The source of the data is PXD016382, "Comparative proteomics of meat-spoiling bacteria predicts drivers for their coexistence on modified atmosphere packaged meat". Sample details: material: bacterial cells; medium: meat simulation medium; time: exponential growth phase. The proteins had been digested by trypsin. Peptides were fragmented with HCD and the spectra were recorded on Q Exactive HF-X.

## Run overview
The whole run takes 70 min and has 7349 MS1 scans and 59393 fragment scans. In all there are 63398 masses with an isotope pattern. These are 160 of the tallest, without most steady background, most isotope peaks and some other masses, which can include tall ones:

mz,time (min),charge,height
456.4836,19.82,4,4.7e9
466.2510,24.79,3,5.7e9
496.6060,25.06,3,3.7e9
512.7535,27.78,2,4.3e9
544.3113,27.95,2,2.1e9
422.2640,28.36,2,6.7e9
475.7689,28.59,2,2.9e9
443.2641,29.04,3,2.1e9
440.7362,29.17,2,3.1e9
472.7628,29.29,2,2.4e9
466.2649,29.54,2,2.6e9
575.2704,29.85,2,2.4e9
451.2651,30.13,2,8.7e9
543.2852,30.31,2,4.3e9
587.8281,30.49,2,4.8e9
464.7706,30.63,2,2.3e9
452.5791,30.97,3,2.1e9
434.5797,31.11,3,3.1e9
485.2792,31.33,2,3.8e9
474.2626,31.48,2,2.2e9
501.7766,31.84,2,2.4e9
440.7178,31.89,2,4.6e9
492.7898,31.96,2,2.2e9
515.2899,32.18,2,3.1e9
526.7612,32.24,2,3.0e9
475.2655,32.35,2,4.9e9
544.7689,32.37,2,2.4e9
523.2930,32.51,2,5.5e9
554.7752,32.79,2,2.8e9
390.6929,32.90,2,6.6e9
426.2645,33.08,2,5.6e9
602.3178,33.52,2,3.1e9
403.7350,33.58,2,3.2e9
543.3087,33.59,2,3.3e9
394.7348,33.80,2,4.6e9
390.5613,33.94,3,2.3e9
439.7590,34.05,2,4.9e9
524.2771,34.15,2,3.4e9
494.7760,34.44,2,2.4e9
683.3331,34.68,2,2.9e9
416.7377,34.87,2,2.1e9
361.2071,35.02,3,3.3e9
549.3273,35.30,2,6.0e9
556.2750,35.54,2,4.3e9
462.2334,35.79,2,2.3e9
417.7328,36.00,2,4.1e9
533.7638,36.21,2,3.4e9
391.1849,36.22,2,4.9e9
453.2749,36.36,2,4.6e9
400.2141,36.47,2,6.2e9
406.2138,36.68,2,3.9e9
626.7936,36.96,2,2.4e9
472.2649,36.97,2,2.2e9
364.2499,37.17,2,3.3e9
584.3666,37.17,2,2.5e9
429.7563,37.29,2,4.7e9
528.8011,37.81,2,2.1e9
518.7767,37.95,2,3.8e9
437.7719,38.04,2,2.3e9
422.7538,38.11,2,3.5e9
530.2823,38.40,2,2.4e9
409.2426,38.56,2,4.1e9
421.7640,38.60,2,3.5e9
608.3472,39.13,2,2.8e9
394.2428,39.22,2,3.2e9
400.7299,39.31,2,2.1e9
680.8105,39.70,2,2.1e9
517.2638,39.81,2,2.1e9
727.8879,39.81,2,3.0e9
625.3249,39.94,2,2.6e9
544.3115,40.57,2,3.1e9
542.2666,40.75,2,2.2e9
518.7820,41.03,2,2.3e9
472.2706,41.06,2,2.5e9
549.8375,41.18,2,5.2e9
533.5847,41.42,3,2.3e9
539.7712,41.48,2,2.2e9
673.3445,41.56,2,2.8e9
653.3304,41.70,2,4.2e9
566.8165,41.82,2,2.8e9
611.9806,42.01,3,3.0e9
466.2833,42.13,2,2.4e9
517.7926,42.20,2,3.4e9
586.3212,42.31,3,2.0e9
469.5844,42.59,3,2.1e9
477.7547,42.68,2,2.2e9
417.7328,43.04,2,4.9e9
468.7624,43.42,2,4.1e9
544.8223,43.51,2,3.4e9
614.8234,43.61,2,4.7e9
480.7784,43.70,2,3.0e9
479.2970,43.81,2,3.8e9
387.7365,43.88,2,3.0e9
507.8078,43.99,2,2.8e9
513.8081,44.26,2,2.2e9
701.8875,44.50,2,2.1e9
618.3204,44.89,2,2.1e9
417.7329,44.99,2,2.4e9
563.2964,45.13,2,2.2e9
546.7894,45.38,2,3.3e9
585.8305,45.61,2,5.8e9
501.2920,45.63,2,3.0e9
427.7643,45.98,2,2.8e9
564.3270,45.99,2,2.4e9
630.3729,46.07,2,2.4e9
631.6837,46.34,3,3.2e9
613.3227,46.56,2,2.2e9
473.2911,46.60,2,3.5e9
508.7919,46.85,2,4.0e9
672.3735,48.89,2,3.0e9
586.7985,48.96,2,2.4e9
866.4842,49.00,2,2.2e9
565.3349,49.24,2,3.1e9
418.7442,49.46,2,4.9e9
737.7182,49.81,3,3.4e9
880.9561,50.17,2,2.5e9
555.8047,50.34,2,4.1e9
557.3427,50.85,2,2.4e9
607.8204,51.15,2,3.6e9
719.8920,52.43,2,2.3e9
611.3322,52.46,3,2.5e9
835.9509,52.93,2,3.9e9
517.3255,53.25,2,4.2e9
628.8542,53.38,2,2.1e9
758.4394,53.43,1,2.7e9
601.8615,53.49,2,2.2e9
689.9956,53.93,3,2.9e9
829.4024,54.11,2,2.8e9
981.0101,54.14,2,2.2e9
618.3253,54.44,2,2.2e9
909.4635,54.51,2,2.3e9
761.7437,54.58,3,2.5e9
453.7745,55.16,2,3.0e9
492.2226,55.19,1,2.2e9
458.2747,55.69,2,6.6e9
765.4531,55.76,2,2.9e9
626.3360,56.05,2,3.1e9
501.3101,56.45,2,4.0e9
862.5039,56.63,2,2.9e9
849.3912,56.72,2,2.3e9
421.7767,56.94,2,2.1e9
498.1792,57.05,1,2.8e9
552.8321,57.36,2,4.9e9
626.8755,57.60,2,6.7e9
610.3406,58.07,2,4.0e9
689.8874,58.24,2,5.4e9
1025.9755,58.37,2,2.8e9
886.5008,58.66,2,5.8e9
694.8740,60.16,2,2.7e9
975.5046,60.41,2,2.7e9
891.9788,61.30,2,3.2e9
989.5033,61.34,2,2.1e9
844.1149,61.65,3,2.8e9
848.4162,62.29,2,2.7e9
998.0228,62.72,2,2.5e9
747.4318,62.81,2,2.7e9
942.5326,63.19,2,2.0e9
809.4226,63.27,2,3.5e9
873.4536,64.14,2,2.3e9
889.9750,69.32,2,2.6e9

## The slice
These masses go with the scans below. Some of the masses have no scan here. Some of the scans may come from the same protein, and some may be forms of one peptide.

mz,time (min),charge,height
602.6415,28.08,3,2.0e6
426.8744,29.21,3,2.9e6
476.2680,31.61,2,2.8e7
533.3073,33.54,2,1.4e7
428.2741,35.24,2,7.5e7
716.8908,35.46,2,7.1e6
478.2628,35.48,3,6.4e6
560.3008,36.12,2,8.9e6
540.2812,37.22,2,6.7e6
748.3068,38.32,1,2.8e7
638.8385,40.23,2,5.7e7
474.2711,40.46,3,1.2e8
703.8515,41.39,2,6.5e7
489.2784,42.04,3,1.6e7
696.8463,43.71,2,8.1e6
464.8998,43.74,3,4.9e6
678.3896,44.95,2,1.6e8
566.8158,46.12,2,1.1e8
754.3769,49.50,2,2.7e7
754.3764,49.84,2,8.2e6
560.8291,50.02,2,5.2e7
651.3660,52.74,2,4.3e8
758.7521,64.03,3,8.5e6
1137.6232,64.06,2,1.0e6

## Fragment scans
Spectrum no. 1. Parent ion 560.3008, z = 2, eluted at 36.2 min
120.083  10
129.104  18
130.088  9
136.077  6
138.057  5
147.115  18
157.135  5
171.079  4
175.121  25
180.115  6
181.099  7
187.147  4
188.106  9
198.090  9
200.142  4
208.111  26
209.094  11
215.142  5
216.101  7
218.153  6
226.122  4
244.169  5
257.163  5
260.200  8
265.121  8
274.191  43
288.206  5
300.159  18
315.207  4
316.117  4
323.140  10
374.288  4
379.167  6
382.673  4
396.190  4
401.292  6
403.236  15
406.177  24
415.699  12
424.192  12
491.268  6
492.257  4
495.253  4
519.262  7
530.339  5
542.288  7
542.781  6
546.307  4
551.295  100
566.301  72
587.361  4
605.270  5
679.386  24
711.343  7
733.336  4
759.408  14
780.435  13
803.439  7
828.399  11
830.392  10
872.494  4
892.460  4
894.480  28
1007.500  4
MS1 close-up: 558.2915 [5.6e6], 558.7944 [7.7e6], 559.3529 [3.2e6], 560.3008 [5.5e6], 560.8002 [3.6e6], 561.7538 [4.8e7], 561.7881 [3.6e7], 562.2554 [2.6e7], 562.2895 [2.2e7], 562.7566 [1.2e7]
Rank 1: QPNTIYEVR
Probability correct: 99%
Annotated peaks:
  136.08 Y immonium
  175.12 y1
  187.15 int(TI-CO)
  188.11 int(NT-CO)
  198.09 int(NT-H2O)
  208.11 b2-H2O
  209.09 b2-NH3
  215.14 int(TI)
  216.10 int(NT)
  226.12 b2
  257.16 y2-NH3
  274.19 y2
  323.14 b3-NH3
  403.24 y3
  424.19 b4-NH3
  551.30 parent-H2O(2+)
  566.30 y4
  679.39 y5
  780.44 y6
  828.40 b7-H2O
  894.48 y7

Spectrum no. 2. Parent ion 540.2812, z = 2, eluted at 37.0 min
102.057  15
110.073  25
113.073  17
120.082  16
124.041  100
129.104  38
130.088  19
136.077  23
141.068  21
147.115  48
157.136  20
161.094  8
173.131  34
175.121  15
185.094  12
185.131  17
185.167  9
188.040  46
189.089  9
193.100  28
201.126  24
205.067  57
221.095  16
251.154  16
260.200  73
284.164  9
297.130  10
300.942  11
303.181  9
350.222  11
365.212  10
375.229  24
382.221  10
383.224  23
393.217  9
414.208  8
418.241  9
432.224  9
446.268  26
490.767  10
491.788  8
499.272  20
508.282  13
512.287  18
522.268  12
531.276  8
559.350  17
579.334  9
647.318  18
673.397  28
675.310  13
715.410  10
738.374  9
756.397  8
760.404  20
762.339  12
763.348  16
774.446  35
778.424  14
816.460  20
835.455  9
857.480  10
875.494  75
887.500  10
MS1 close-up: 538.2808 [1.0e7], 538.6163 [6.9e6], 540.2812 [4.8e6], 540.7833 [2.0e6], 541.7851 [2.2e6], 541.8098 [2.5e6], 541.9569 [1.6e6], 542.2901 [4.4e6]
Rank 1: GM[Oxidation]TTNLADLK
Probability correct: 99%
Annotated peaks:
  129.10 y1-H2O
  130.09 y1-NH3
  141.07 b2-CH4SO
  147.12 y1
  205.07 b2
  260.20 y2
  375.23 y3
  446.27 y4
  508.28 parent-CH4SO(2+)
  531.28 parent-H2O(2+)
  559.35 y5
  673.40 y6
  774.45 y7
  857.48 y8-H2O
  875.49 y8

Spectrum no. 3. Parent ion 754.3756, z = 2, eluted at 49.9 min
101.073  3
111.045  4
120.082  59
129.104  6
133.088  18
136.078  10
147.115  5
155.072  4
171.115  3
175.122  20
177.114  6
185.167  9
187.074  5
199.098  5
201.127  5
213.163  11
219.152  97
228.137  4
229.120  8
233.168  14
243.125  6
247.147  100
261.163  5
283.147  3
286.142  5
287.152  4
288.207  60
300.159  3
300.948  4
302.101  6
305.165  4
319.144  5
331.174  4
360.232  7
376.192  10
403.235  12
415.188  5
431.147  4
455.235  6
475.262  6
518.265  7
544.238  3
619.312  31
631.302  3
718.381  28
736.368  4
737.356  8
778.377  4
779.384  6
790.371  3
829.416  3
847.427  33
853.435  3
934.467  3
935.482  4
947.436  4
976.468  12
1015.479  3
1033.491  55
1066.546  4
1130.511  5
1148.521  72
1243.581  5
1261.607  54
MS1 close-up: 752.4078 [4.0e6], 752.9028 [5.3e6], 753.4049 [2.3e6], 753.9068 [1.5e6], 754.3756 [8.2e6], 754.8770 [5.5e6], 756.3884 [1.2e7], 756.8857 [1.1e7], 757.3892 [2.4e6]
Rank 1: VFLN[Deamidated]GEEVTDDIR
Probability correct: 99%
Annotated peaks:
  120.08 F immonium
  175.12 y1
  187.07 int(GE)
  201.13 int(VT)
  219.15 a2
  229.12 int(LN[Deamidated])
  233.17 int(FL-CO)
  247.15 b2
  261.16 int(FL)
  286.14 int(LN[Deamidated]G)
  288.21 y2
  302.10 int(N[Deamidated]GE)
  360.23 b3
  376.19 int(FLN[Deamidated])
  403.24 y3
  415.19 int(LN[Deamidated]GE)
  431.15 int(N[Deamidated]GEE)
  475.26 b4
  518.27 y4
  619.31 y5
  631.30 y11(2+)
  718.38 y6
  790.37 b7
  829.42 y7-H2O
  847.43 y7
  976.47 y8
  1015.48 y9-H2O
  1033.49 y9
  1130.51 y10-H2O
  1148.52 y10
  1261.61 y11

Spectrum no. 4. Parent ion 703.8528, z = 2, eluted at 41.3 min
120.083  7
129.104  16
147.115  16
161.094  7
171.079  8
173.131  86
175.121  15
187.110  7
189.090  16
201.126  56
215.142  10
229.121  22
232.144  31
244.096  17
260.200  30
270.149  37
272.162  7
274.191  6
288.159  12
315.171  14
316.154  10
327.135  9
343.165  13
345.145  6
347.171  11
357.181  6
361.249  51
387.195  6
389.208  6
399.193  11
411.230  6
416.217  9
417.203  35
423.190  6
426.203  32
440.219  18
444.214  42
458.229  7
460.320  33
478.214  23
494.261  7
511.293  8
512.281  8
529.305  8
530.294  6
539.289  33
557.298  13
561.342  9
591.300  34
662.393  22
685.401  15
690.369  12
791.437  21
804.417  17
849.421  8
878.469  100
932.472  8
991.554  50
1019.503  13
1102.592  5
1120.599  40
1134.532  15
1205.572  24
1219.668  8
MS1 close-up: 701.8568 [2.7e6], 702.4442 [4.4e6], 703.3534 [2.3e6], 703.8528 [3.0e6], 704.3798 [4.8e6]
Rank 1: SIADSQNVIMDGR via the M+1 peak
Probability correct: 99%
Annotated peaks:
  173.13 a2
  175.12 y1
  201.13 b2
  232.14 y2
  272.16 b3
  347.17 y3
  387.20 b4
  458.23 y8-NH3(2+)
  478.21 y4
  591.30 y5
  690.37 y6
  804.42 y7
  932.47 y8
  1019.50 y9
  1134.53 y10
  1205.57 y11

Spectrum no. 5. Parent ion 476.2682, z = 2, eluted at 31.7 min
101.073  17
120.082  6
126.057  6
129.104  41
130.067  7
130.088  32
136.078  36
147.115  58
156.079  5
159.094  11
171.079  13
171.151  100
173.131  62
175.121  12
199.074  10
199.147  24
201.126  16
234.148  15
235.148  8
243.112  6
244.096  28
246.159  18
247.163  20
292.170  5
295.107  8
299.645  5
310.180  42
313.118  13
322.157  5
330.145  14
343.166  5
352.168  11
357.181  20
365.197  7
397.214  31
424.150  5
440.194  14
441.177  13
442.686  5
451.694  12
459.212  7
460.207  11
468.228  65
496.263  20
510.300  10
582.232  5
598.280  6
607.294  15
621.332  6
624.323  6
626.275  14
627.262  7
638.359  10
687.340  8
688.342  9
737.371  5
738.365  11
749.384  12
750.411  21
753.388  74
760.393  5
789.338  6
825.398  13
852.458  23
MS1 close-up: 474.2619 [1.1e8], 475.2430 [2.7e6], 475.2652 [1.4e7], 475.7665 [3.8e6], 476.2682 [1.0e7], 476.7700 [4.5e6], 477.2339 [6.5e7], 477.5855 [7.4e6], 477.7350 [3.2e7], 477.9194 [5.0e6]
Rank 1: VVDQIYSK
Probability correct: 99%
Annotated peaks:
  101.07 Q immonium
  129.10 y1-H2O
  130.09 y1-NH3
  136.08 Y immonium
  147.12 y1
  171.15 a2
  199.15 b2
  234.15 y2
  343.17 int(VDQ)
  357.18 int(DQI)
  397.21 y3
  510.30 y4
  621.33 y5-NH3
  638.36 y5
  753.39 y6
  852.46 y7

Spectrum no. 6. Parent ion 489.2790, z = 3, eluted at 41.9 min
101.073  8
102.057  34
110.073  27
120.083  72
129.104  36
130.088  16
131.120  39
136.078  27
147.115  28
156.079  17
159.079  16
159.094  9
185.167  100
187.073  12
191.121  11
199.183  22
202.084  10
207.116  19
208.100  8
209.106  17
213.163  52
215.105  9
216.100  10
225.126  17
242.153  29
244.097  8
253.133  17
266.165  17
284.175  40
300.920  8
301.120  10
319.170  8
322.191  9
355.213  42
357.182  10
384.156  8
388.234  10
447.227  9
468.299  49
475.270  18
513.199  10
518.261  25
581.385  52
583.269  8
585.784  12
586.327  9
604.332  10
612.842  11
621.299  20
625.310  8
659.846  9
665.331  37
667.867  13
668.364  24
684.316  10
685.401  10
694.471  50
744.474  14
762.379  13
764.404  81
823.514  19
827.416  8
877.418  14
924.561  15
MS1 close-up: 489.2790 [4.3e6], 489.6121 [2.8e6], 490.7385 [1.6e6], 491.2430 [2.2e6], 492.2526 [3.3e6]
Rank 1: LQDANTELLLAHK
Probability correct: 99%
Annotated peaks:
  101.07 Q immonium
  102.06 E immonium
  110.07 H immonium
  129.10 y1-H2O
  130.09 y1-NH3
  147.12 y1
  225.13 b2-NH3
  242.15 b2
  266.17 y2-H2O
  284.18 y2
  301.12 int(DAN)
  322.19 int(LAH)
  355.21 y3
  357.18 b3
  468.30 y4
  581.39 y5
  604.33 y11-NH3(2+)
  612.84 y11(2+)
  667.87 y12-H2O(2+)
  668.36 y12-NH3(2+)
  694.47 y6
  823.51 y7
  924.56 y8

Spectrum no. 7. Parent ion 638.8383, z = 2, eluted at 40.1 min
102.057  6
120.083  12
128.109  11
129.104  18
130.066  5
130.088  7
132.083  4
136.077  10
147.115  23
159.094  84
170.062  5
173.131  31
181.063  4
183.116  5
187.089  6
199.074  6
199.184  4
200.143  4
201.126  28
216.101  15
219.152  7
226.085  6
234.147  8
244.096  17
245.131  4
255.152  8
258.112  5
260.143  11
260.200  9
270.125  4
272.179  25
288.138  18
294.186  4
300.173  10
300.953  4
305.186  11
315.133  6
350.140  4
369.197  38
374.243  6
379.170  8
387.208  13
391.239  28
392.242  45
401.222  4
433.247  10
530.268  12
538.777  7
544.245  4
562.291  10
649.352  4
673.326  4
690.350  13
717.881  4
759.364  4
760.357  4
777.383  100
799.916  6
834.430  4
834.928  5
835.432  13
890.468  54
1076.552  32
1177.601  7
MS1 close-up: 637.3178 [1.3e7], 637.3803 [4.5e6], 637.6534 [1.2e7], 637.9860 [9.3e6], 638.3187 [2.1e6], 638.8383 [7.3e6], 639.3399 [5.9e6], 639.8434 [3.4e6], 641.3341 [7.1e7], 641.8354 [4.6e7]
Rank 1: VTWLSQEQASK
Probability correct: 99%
Annotated peaks:
  102.06 E immonium
  129.10 y1-H2O
  130.09 y1-NH3
  147.12 y1
  159.09 W immonium
  173.13 a2
  183.12 b2-H2O
  201.13 b2
  216.10 int(SQ)
  234.15 y2
  258.11 int(QE)
  260.14 int(TW-CO)
  272.18 int(WL-CO)
  288.14 int(TW)
  300.17 int(WL)
  305.19 y3
  369.20 b3-H2O
  387.21 b3
  401.22 int(TWL)
  433.25 y4
  530.27 y9-NH3(2+)
  538.78 y9(2+)
  562.29 y5
  673.33 y6-NH3
  690.35 y6
  760.36 y7-NH3
  777.38 y7
  890.47 y8
  1076.55 y9
  1177.60 y10

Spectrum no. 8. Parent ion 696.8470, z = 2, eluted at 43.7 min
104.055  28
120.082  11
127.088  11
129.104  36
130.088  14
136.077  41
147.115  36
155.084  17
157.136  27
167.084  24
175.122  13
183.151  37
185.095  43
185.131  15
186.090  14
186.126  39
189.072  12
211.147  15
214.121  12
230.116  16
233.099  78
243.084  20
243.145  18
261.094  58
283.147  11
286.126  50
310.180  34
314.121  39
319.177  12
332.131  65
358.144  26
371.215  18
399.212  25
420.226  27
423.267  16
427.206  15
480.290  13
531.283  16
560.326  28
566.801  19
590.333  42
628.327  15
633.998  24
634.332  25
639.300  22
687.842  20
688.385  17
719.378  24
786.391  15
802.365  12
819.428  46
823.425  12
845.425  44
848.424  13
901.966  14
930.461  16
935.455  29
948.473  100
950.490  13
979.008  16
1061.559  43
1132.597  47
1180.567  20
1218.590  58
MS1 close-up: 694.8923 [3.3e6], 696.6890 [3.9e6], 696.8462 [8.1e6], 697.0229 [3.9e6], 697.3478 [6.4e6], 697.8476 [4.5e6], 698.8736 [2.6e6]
Rank 1: EMAIEMQHLYK
Probability correct: 99%
Annotated peaks:
  104.06 M immonium
  129.10 y1-H2O
  130.09 y1-NH3
  136.08 Y immonium
  147.12 y1
  157.14 int(AI-CO)
  185.13 int(AI)
  233.10 a2
  243.08 b2-H2O
  261.09 b2
  310.18 y2
  314.12 b3-H2O
  332.13 b3
  423.27 y3
  427.21 b4-H2O
  531.28 y8(2+)
  560.33 y4
  566.80 y9(2+)
  687.84 parent-H2O(2+)
  688.39 y5
  819.43 y6
  930.46 y7-H2O
  948.47 y7
  1061.56 y8
  1132.60 y9

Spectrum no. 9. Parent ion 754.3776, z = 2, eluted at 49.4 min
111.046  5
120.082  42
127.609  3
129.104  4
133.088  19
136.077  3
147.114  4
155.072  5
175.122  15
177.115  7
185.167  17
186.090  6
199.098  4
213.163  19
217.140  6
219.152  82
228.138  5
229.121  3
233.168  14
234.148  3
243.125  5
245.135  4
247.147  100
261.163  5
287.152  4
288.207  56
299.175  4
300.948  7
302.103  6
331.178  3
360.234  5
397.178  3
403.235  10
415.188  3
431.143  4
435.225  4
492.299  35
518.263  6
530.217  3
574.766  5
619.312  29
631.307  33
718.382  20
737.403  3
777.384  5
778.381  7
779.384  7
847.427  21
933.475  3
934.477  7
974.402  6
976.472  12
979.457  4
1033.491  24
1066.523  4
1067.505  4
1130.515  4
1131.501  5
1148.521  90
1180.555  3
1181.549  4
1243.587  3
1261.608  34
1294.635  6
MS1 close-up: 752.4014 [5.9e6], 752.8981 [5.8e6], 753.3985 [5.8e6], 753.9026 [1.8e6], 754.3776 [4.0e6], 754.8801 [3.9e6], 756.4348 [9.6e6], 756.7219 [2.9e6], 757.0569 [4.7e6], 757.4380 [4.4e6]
Same precursor as scan 3 and at about the same time. The peaks in common include scan 3's y5, y6, y7, y8, y9, y10, y11 and y11(2+).
Rank 1: VFLN[Deamidated]GEEVTDDIR
Probability correct: 99%
Annotated peaks:
  120.08 F immonium
  175.12 y1
  219.15 a2
  229.12 int(LN[Deamidated])
  233.17 int(FL-CO)
  247.15 b2
  261.16 int(FL)
  288.21 y2
  302.10 int(N[Deamidated]GE)
  360.23 b3
  403.24 y3
  415.19 int(LN[Deamidated]GE)
  431.14 int(N[Deamidated]GEE)
  518.26 y4
  574.77 y10(2+)
  619.31 y5
  631.31 y11(2+)
  718.38 y6
  847.43 y7
  976.47 y8
  1033.49 y9
  1130.52 y10-H2O
  1131.50 y10-NH3
  1148.52 y10
  1243.59 y11-H2O
  1261.61 y11

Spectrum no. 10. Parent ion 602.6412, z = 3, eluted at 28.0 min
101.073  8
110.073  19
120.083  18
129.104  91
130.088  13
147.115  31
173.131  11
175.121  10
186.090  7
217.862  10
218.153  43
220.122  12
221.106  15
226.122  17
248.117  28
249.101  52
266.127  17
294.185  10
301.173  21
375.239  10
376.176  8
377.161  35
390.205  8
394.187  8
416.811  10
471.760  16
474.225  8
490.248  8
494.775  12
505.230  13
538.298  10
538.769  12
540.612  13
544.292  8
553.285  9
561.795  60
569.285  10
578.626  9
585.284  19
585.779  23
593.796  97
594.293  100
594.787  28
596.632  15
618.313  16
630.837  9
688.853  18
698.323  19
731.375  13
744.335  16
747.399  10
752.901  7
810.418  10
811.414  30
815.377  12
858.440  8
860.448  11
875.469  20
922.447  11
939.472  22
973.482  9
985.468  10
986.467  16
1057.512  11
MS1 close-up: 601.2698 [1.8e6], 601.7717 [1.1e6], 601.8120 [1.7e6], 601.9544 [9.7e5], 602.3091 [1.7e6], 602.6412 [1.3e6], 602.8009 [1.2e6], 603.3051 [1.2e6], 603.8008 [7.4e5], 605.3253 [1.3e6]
Rank 1: ANDKEEQFNKPEVTR via the M+1 peak
Probability correct: 80%
Annotated peaks:
  101.07 Q immonium
  120.08 F immonium
  175.12 y1
  186.09 b2
  301.17 y5(2+)
  375.24 y3
  540.61 y13(3+)
  578.63 y14(3+)
  596.63 parent-NH3(3+)
  688.85 y11(2+)
  752.90 y12(2+)
  810.42 y13(2+)
  858.44 y14-H2O(2+)

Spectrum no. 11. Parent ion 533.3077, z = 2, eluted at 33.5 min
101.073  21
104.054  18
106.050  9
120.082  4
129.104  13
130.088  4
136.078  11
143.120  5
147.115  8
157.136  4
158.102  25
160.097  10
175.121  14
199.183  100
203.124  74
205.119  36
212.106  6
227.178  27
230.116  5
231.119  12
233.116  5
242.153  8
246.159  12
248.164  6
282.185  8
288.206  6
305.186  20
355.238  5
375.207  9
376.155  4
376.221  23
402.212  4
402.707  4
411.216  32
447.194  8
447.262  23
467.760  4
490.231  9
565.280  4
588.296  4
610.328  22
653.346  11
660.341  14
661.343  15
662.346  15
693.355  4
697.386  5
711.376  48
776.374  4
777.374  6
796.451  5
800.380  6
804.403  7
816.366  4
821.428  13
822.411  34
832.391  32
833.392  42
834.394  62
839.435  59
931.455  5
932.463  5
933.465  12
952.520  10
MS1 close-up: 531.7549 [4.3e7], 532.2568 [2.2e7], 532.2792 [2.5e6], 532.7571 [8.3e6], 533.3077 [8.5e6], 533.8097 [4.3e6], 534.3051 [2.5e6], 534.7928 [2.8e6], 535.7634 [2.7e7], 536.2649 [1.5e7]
Rank 1: LLQTYAAGTK
Probability correct: 99%
Annotated peaks:
  101.07 Q immonium
  129.10 y1-H2O
  130.09 y1-NH3
  136.08 Y immonium
  147.12 y1
  199.18 a2
  212.11 int(QT-H2O)
  227.18 b2
  230.12 int(QT)
  242.15 int(LQ)
  248.16 y2
  305.19 y3
  355.24 b3
  376.22 y4
  411.22 y8-H2O(2+)
  447.26 y5
  467.76 y9-H2O(2+)
  610.33 y6
  711.38 y7
  821.43 y8-H2O
  822.41 y8-NH3
  839.44 y8
  952.52 y9
Likely co-fragmented peptide: MVGDGIDEAR, 2+, precursor 531.75. Ions: y1 175.12, b2 231.12, y2 246.16, y4 490.23, y6 660.34, y8 832.39, y9 931.46

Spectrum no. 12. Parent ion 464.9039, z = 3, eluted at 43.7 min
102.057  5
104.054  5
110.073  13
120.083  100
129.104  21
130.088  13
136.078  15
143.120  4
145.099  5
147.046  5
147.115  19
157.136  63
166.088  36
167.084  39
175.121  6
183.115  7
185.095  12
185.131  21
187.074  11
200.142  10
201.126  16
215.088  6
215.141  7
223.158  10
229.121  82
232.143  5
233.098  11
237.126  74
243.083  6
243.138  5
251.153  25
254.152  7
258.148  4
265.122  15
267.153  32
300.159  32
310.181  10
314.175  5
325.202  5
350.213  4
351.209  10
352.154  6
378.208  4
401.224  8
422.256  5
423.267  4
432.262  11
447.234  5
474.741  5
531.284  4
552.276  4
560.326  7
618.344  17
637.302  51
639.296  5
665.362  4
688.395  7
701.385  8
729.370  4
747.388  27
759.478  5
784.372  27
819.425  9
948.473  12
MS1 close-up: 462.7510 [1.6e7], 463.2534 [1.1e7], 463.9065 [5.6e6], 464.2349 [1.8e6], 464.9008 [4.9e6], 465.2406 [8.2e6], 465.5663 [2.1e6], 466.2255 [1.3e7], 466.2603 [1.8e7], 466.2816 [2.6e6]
Same neutral mass as scan 8, at another charge and at about the same time. Shared peaks include that scan's y1, y2, y3, y4, y6, y7 and y8(2+).
Rank 1: EMAIEMQHLYK
Probability correct: 90%
Annotated peaks:
  102.06 a1
  104.05 M immonium
  110.07 H immonium
  129.10 y1-H2O
  130.09 y1-NH3
  136.08 Y immonium
  147.12 y1
  233.10 a2
  243.08 b2-H2O
  310.18 y2
  423.27 y3
  474.74 y7(2+)
  531.28 y8(2+)
  560.33 y4
  819.43 y6
  948.47 y7

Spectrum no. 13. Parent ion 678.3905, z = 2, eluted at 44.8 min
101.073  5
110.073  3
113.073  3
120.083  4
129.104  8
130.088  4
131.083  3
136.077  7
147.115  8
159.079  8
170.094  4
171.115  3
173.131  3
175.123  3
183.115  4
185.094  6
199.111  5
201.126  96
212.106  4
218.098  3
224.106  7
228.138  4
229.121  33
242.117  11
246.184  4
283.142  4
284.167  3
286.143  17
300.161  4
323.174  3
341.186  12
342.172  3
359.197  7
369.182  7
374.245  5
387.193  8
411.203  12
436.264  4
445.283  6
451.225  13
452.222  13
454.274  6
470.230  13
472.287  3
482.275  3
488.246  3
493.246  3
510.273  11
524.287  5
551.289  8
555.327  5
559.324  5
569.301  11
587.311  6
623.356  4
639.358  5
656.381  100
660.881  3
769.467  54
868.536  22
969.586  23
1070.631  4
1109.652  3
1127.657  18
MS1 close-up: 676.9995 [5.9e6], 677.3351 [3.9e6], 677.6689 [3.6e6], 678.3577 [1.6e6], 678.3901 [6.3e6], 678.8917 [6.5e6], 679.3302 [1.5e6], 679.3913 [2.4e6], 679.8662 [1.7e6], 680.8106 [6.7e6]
Rank 1: DIGTTVLPNAQVK
Probability correct: 99%
Annotated peaks:
  101.07 Q immonium
  129.10 y1-H2O
  130.09 y1-NH3
  131.08 int(GT-CO)
  147.12 y1
  159.08 int(GT)
  171.12 int(IG)
  201.13 a2
  212.11 int(PN)
  228.14 int(QV)
  229.12 b2
  246.18 y2
  283.14 int(PNA)
  286.14 b3
  359.20 a4
  369.18 b4-H2O
  374.25 y3
  387.19 b4
  411.20 int(PNAQ)
  445.28 y4
  470.23 b5-H2O
  488.25 b5
  510.27 int(PNAQV)
  555.33 y11-H2O(2+)
  559.32 y5
  569.30 b6-H2O
  587.31 b6
  639.36 y6-NH3
  656.38 y6
  769.47 y7
  868.54 y8
  969.59 y9
  1070.63 y10
  1109.65 y11-H2O
  1127.66 y11

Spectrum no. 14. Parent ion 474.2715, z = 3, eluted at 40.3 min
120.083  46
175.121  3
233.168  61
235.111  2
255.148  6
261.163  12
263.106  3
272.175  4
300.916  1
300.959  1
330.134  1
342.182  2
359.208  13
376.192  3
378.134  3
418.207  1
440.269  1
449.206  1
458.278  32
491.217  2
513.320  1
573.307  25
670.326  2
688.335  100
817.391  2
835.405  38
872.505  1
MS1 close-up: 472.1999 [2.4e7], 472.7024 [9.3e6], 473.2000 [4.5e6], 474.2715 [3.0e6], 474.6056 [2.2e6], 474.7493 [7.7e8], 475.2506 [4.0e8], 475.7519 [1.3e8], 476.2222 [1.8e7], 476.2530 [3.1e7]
Rank 1: none found

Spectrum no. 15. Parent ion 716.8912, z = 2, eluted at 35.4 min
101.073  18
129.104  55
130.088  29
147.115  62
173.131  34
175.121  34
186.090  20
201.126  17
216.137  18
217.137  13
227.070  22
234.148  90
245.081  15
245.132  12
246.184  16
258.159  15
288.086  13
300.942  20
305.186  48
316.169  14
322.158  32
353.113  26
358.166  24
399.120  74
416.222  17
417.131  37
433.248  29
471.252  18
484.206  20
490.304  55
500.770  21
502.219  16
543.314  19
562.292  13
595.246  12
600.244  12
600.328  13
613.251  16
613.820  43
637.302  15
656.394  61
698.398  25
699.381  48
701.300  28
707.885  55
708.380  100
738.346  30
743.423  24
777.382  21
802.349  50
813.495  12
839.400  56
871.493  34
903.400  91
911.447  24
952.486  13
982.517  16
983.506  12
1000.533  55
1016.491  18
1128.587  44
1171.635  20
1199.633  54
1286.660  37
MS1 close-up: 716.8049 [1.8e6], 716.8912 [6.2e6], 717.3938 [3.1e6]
Against scan 7, the neutral mass is about 156.11 Da heavier. Recurring here: scan 7's y1, y2, y3, y4, y5 and y7. Shifted by that mass: that scan's b3 to 543.31 (b4 here).
Rank 1: RVTWLSQEQASK
Probability correct: 99%
Annotated peaks:
  101.07 Q immonium
  129.10 y1-H2O
  130.09 y1-NH3
  147.12 y1
  173.13 int(VT-CO)
  201.13 int(VT)
  216.14 y2-H2O
  234.15 y2
  305.19 y3
  416.22 y4-NH3
  433.25 y4
  500.77 b8(2+)
  543.31 b4
  562.29 y5
  600.33 b10(2+)
  656.39 b5
  707.89 parent-H2O(2+)
  708.38 parent-NH3(2+)
  743.42 b6
  777.38 y7
  871.49 b7
  982.52 b8-H2O
  983.51 b8-NH3
  1000.53 b8
  1128.59 b9
  1171.64 a10
  1199.63 b10
  1286.66 b11

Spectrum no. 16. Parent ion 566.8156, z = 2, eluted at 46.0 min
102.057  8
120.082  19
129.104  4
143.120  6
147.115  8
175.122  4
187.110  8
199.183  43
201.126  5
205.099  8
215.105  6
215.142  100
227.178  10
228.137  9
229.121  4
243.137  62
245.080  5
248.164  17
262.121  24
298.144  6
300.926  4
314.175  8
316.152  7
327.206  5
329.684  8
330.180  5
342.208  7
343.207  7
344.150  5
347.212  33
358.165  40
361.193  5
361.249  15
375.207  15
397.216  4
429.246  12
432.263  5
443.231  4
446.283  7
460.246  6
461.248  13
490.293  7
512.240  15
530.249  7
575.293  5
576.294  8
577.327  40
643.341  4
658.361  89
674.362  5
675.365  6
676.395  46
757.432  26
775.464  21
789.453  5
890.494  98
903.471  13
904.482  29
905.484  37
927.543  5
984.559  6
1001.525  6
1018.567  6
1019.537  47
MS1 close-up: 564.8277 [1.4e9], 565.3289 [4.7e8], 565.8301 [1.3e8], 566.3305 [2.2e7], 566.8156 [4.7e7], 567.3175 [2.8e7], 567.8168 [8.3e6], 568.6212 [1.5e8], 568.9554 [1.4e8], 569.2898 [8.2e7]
Rank 1: IEDVVSEITK
Probability correct: 99%
Annotated peaks:
  102.06 E immonium
  129.10 y1-H2O
  147.12 y1
  187.11 int(VS)
  215.11 int(DV)
  215.14 a2
  243.14 b2
  245.08 int(ED)
  248.16 y2
  298.14 int(VSE-H2O)
  314.18 int(DVV)
  316.15 int(VSE)
  344.15 int(EDV)
  358.17 b3
  361.25 y3
  490.29 y4
  577.33 y5
  643.34 b6
  676.40 y6
  775.46 y7
  890.49 y8
  1001.53 y9-H2O
  1019.54 y9

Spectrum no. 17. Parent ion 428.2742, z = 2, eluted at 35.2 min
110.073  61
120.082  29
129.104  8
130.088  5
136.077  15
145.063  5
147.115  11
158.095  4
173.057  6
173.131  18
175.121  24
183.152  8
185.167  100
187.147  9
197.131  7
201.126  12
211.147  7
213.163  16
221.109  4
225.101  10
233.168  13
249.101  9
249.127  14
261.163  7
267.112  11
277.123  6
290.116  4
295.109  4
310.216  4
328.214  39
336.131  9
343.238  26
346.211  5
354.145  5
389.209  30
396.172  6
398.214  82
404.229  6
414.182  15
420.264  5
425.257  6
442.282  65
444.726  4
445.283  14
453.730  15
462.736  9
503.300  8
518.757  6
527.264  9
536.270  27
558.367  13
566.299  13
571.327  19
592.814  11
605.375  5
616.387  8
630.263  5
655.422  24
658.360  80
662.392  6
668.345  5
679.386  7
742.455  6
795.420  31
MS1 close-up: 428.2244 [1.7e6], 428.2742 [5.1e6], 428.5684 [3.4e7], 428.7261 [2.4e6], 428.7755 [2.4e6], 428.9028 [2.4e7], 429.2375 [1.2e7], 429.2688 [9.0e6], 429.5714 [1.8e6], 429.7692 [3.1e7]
Rank 1: ISPLVQAK
Probability correct: 90%
Annotated peaks:
  129.10 y1-H2O
  130.09 y1-NH3
  147.12 y1
  173.13 a2
  201.13 b2
  328.21 y6(2+)
  346.21 y3
  445.28 y4
  558.37 y5
  655.42 y6
  742.46 y7
Likely co-fragmented peptide: VIFEHSEPAVR, 3+, precursor 428.57. Ions: y1 175.12, b2 213.16, y4 442.28, y5 571.33, y6 658.36, y7 795.42

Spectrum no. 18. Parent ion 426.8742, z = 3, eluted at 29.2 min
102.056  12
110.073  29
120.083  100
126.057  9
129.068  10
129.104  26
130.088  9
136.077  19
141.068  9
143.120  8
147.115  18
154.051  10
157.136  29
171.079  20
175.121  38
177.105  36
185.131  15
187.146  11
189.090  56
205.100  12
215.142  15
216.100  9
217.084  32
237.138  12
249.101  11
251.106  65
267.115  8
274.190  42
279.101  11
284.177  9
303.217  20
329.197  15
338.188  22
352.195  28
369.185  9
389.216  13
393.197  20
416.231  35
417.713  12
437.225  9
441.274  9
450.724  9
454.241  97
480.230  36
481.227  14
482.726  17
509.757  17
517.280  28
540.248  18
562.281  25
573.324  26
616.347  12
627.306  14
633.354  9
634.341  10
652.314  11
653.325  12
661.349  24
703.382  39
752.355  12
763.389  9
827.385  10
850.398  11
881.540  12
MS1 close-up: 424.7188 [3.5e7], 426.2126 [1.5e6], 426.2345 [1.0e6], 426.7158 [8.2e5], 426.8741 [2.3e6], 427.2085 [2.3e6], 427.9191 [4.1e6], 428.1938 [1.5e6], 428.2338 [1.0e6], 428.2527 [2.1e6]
Rank 1: TNVHEAFSAM[Oxidation]R
Probability correct: 99%
Annotated peaks:
  102.06 E immonium
  110.07 H immonium
  120.08 F immonium
  175.12 y1
  216.10 b2
  329.20 y3-CH4SO
  393.20 y3
  416.23 y4-CH4SO
  450.72 y8-CH4SO(2+)
  480.23 y4
  482.73 y8(2+)
  627.31 y5
  634.34 y6-CH4SO
  652.31 b6
  763.39 y7-CH4SO
  827.39 y7

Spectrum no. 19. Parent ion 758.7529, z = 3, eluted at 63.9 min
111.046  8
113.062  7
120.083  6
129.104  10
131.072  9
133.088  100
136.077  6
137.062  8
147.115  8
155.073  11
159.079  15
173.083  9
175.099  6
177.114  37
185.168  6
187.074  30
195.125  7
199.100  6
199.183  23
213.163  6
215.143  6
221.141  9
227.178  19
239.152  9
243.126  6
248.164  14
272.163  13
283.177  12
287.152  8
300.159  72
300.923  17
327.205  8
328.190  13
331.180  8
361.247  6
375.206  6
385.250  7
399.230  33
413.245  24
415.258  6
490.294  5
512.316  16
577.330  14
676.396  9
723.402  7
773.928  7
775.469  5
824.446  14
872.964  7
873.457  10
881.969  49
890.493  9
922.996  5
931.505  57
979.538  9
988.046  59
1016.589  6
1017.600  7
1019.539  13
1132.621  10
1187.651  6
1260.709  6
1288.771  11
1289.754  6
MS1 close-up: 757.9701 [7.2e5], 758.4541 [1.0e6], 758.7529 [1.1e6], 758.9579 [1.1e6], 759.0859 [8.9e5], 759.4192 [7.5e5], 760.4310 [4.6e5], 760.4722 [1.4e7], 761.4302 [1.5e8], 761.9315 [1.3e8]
Compared with scan 16, the neutral mass is about 1141.62 Da heavier. Shared peaks include scan 16's y2, y3, y4, y5, y6, y7, y8 and y9.
Rank 1: DAILVDTTGQKIEDVVSEITK
Probability correct: 99%
Annotated peaks:
  129.10 y1-H2O
  147.12 y1
  159.08 a2
  185.17 int(LV-CO)
  187.07 b2
  199.18 int(IL-CO)
  213.16 int(LV)
  215.14 int(IT)
  227.18 int(IL)
  248.16 y2
  272.16 a3
  300.16 b3
  328.19 int(LVD)
  361.25 y3
  385.25 a4
  413.25 b4
  490.29 y4
  512.32 b5
  577.33 y5
  676.40 y6
  723.40 y13(2+)
  773.93 y14(2+)
  775.47 y7
  824.45 y15(2+)
  872.96 y16-H2O(2+)
  881.97 y16(2+)
  890.49 y8
  923.00 y17-NH3(2+)
  931.51 y17(2+)
  979.54 y18-NH3(2+)
  988.05 y18(2+)
  1019.54 y9
  1132.62 y10

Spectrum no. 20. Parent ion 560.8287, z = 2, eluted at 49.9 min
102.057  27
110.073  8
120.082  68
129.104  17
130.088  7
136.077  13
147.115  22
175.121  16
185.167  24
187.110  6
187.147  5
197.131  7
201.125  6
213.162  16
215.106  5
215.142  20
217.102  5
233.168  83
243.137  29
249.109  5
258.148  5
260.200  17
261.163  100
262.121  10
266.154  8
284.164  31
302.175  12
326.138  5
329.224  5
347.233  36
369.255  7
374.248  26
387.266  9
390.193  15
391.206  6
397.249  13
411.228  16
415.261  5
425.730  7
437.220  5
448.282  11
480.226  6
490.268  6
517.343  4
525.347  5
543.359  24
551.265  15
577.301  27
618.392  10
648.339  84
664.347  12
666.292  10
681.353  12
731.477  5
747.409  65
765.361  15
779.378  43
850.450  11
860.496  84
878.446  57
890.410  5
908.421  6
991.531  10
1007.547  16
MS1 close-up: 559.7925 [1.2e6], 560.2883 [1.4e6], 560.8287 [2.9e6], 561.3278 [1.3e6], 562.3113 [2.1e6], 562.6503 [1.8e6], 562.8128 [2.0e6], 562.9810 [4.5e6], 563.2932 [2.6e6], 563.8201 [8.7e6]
Rank 1: IFLVASVSER
Probability correct: 99%
Annotated peaks:
  102.06 E immonium
  120.08 F immonium
  175.12 y1
  185.17 int(LV-CO)
  187.11 int(SV)
  213.16 int(LV)
  233.17 a2
  258.15 int(VAS)
  261.16 b2
  374.25 b3
  490.27 y4
  577.30 y5
  648.34 y6
  747.41 y7
  860.50 y8

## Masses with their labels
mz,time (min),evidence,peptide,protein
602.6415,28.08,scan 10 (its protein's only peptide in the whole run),ANDKEEQFNKPEVTR via the M+1 peak (uncertain),"Permease of the major facilitator superfamily (A0ABM9V7V6), if the peptide is right (rests on one peptide)"
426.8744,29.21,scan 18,TNVHEAFSAM[Oxidation]R,PTS cellobiose transporter subunit IIA (A0A9Q3SZQ0)
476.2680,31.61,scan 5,VVDQIYSK,Uncharacterized protein (A0ABP2B8N6)
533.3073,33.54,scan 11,LLQTYAAGTK,PTS cellobiose transporter subunit IIA (A0A9Q3SZQ0)
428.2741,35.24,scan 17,ISPLVQAK,cmk
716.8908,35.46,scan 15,RVTWLSQEQASK,secE
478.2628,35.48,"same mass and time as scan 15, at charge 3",RVTWLSQEQASK,secE
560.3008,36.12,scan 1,QPNTIYEVR,Uncharacterized protein (A0ABP2B8N6)
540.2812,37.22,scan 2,GM[Oxidation]TTNLADLK,cmk
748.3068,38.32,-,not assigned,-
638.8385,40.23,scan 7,VTWLSQEQASK,secE
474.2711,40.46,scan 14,not assigned,-
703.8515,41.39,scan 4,SIADSQNVIMDGR via the M+1 peak,cmk
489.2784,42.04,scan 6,LQDANTELLLAHK,PTS cellobiose transporter subunit IIA (A0A9Q3SZQ0)
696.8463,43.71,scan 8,EMAIEMQHLYK,PTS cellobiose transporter subunit IIA (A0A9Q3SZQ0)
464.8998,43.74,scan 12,EMAIEMQHLYK,PTS cellobiose transporter subunit IIA (A0A9Q3SZQ0)
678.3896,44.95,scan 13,DIGTTVLPNAQVK,cmk
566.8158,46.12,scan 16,IEDVVSEITK,cmk
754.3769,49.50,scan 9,VFLN[Deamidated]GEEVTDDIR,cmk
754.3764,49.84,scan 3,VFLN[Deamidated]GEEVTDDIR,cmk
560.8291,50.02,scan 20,IFLVASVSER,cmk
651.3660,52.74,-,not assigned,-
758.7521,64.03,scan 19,DAILVDTTGQKIEDVVSEITK,cmk
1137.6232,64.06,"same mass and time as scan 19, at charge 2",DAILVDTTGQKIEDVVSEITK,cmk

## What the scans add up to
- Scans 1 and 5: 2 peptides of Uncharacterized protein (C122C_0118, A0ABP2B8N6). These scans cover residues 18-34 of its 86 residues.
- Scans 2, 3, 4, 9, 13, 16, 17, 19 and 20: 8 peptides of Cytidylate kinase (cmk, A0A9Q3SWG8). These scans cover residues 79-91, 118-153, 165-174 and 189-217 of its 225 residues.
- Scans 6, 8, 11, 12 and 18: 4 peptides of PTS cellobiose transporter subunit IIA (C122C_0501, A0A9Q3SZQ0). These scans cover residues 22-32, 43-55, 60-69 and 91-101 of its 121 residues.
- Scans 7 and 15: 2 peptides of Preprotein translocase subunit SecE (secE, A0A9Q3XS91). These scans cover residues 14-25 of its 57 residues.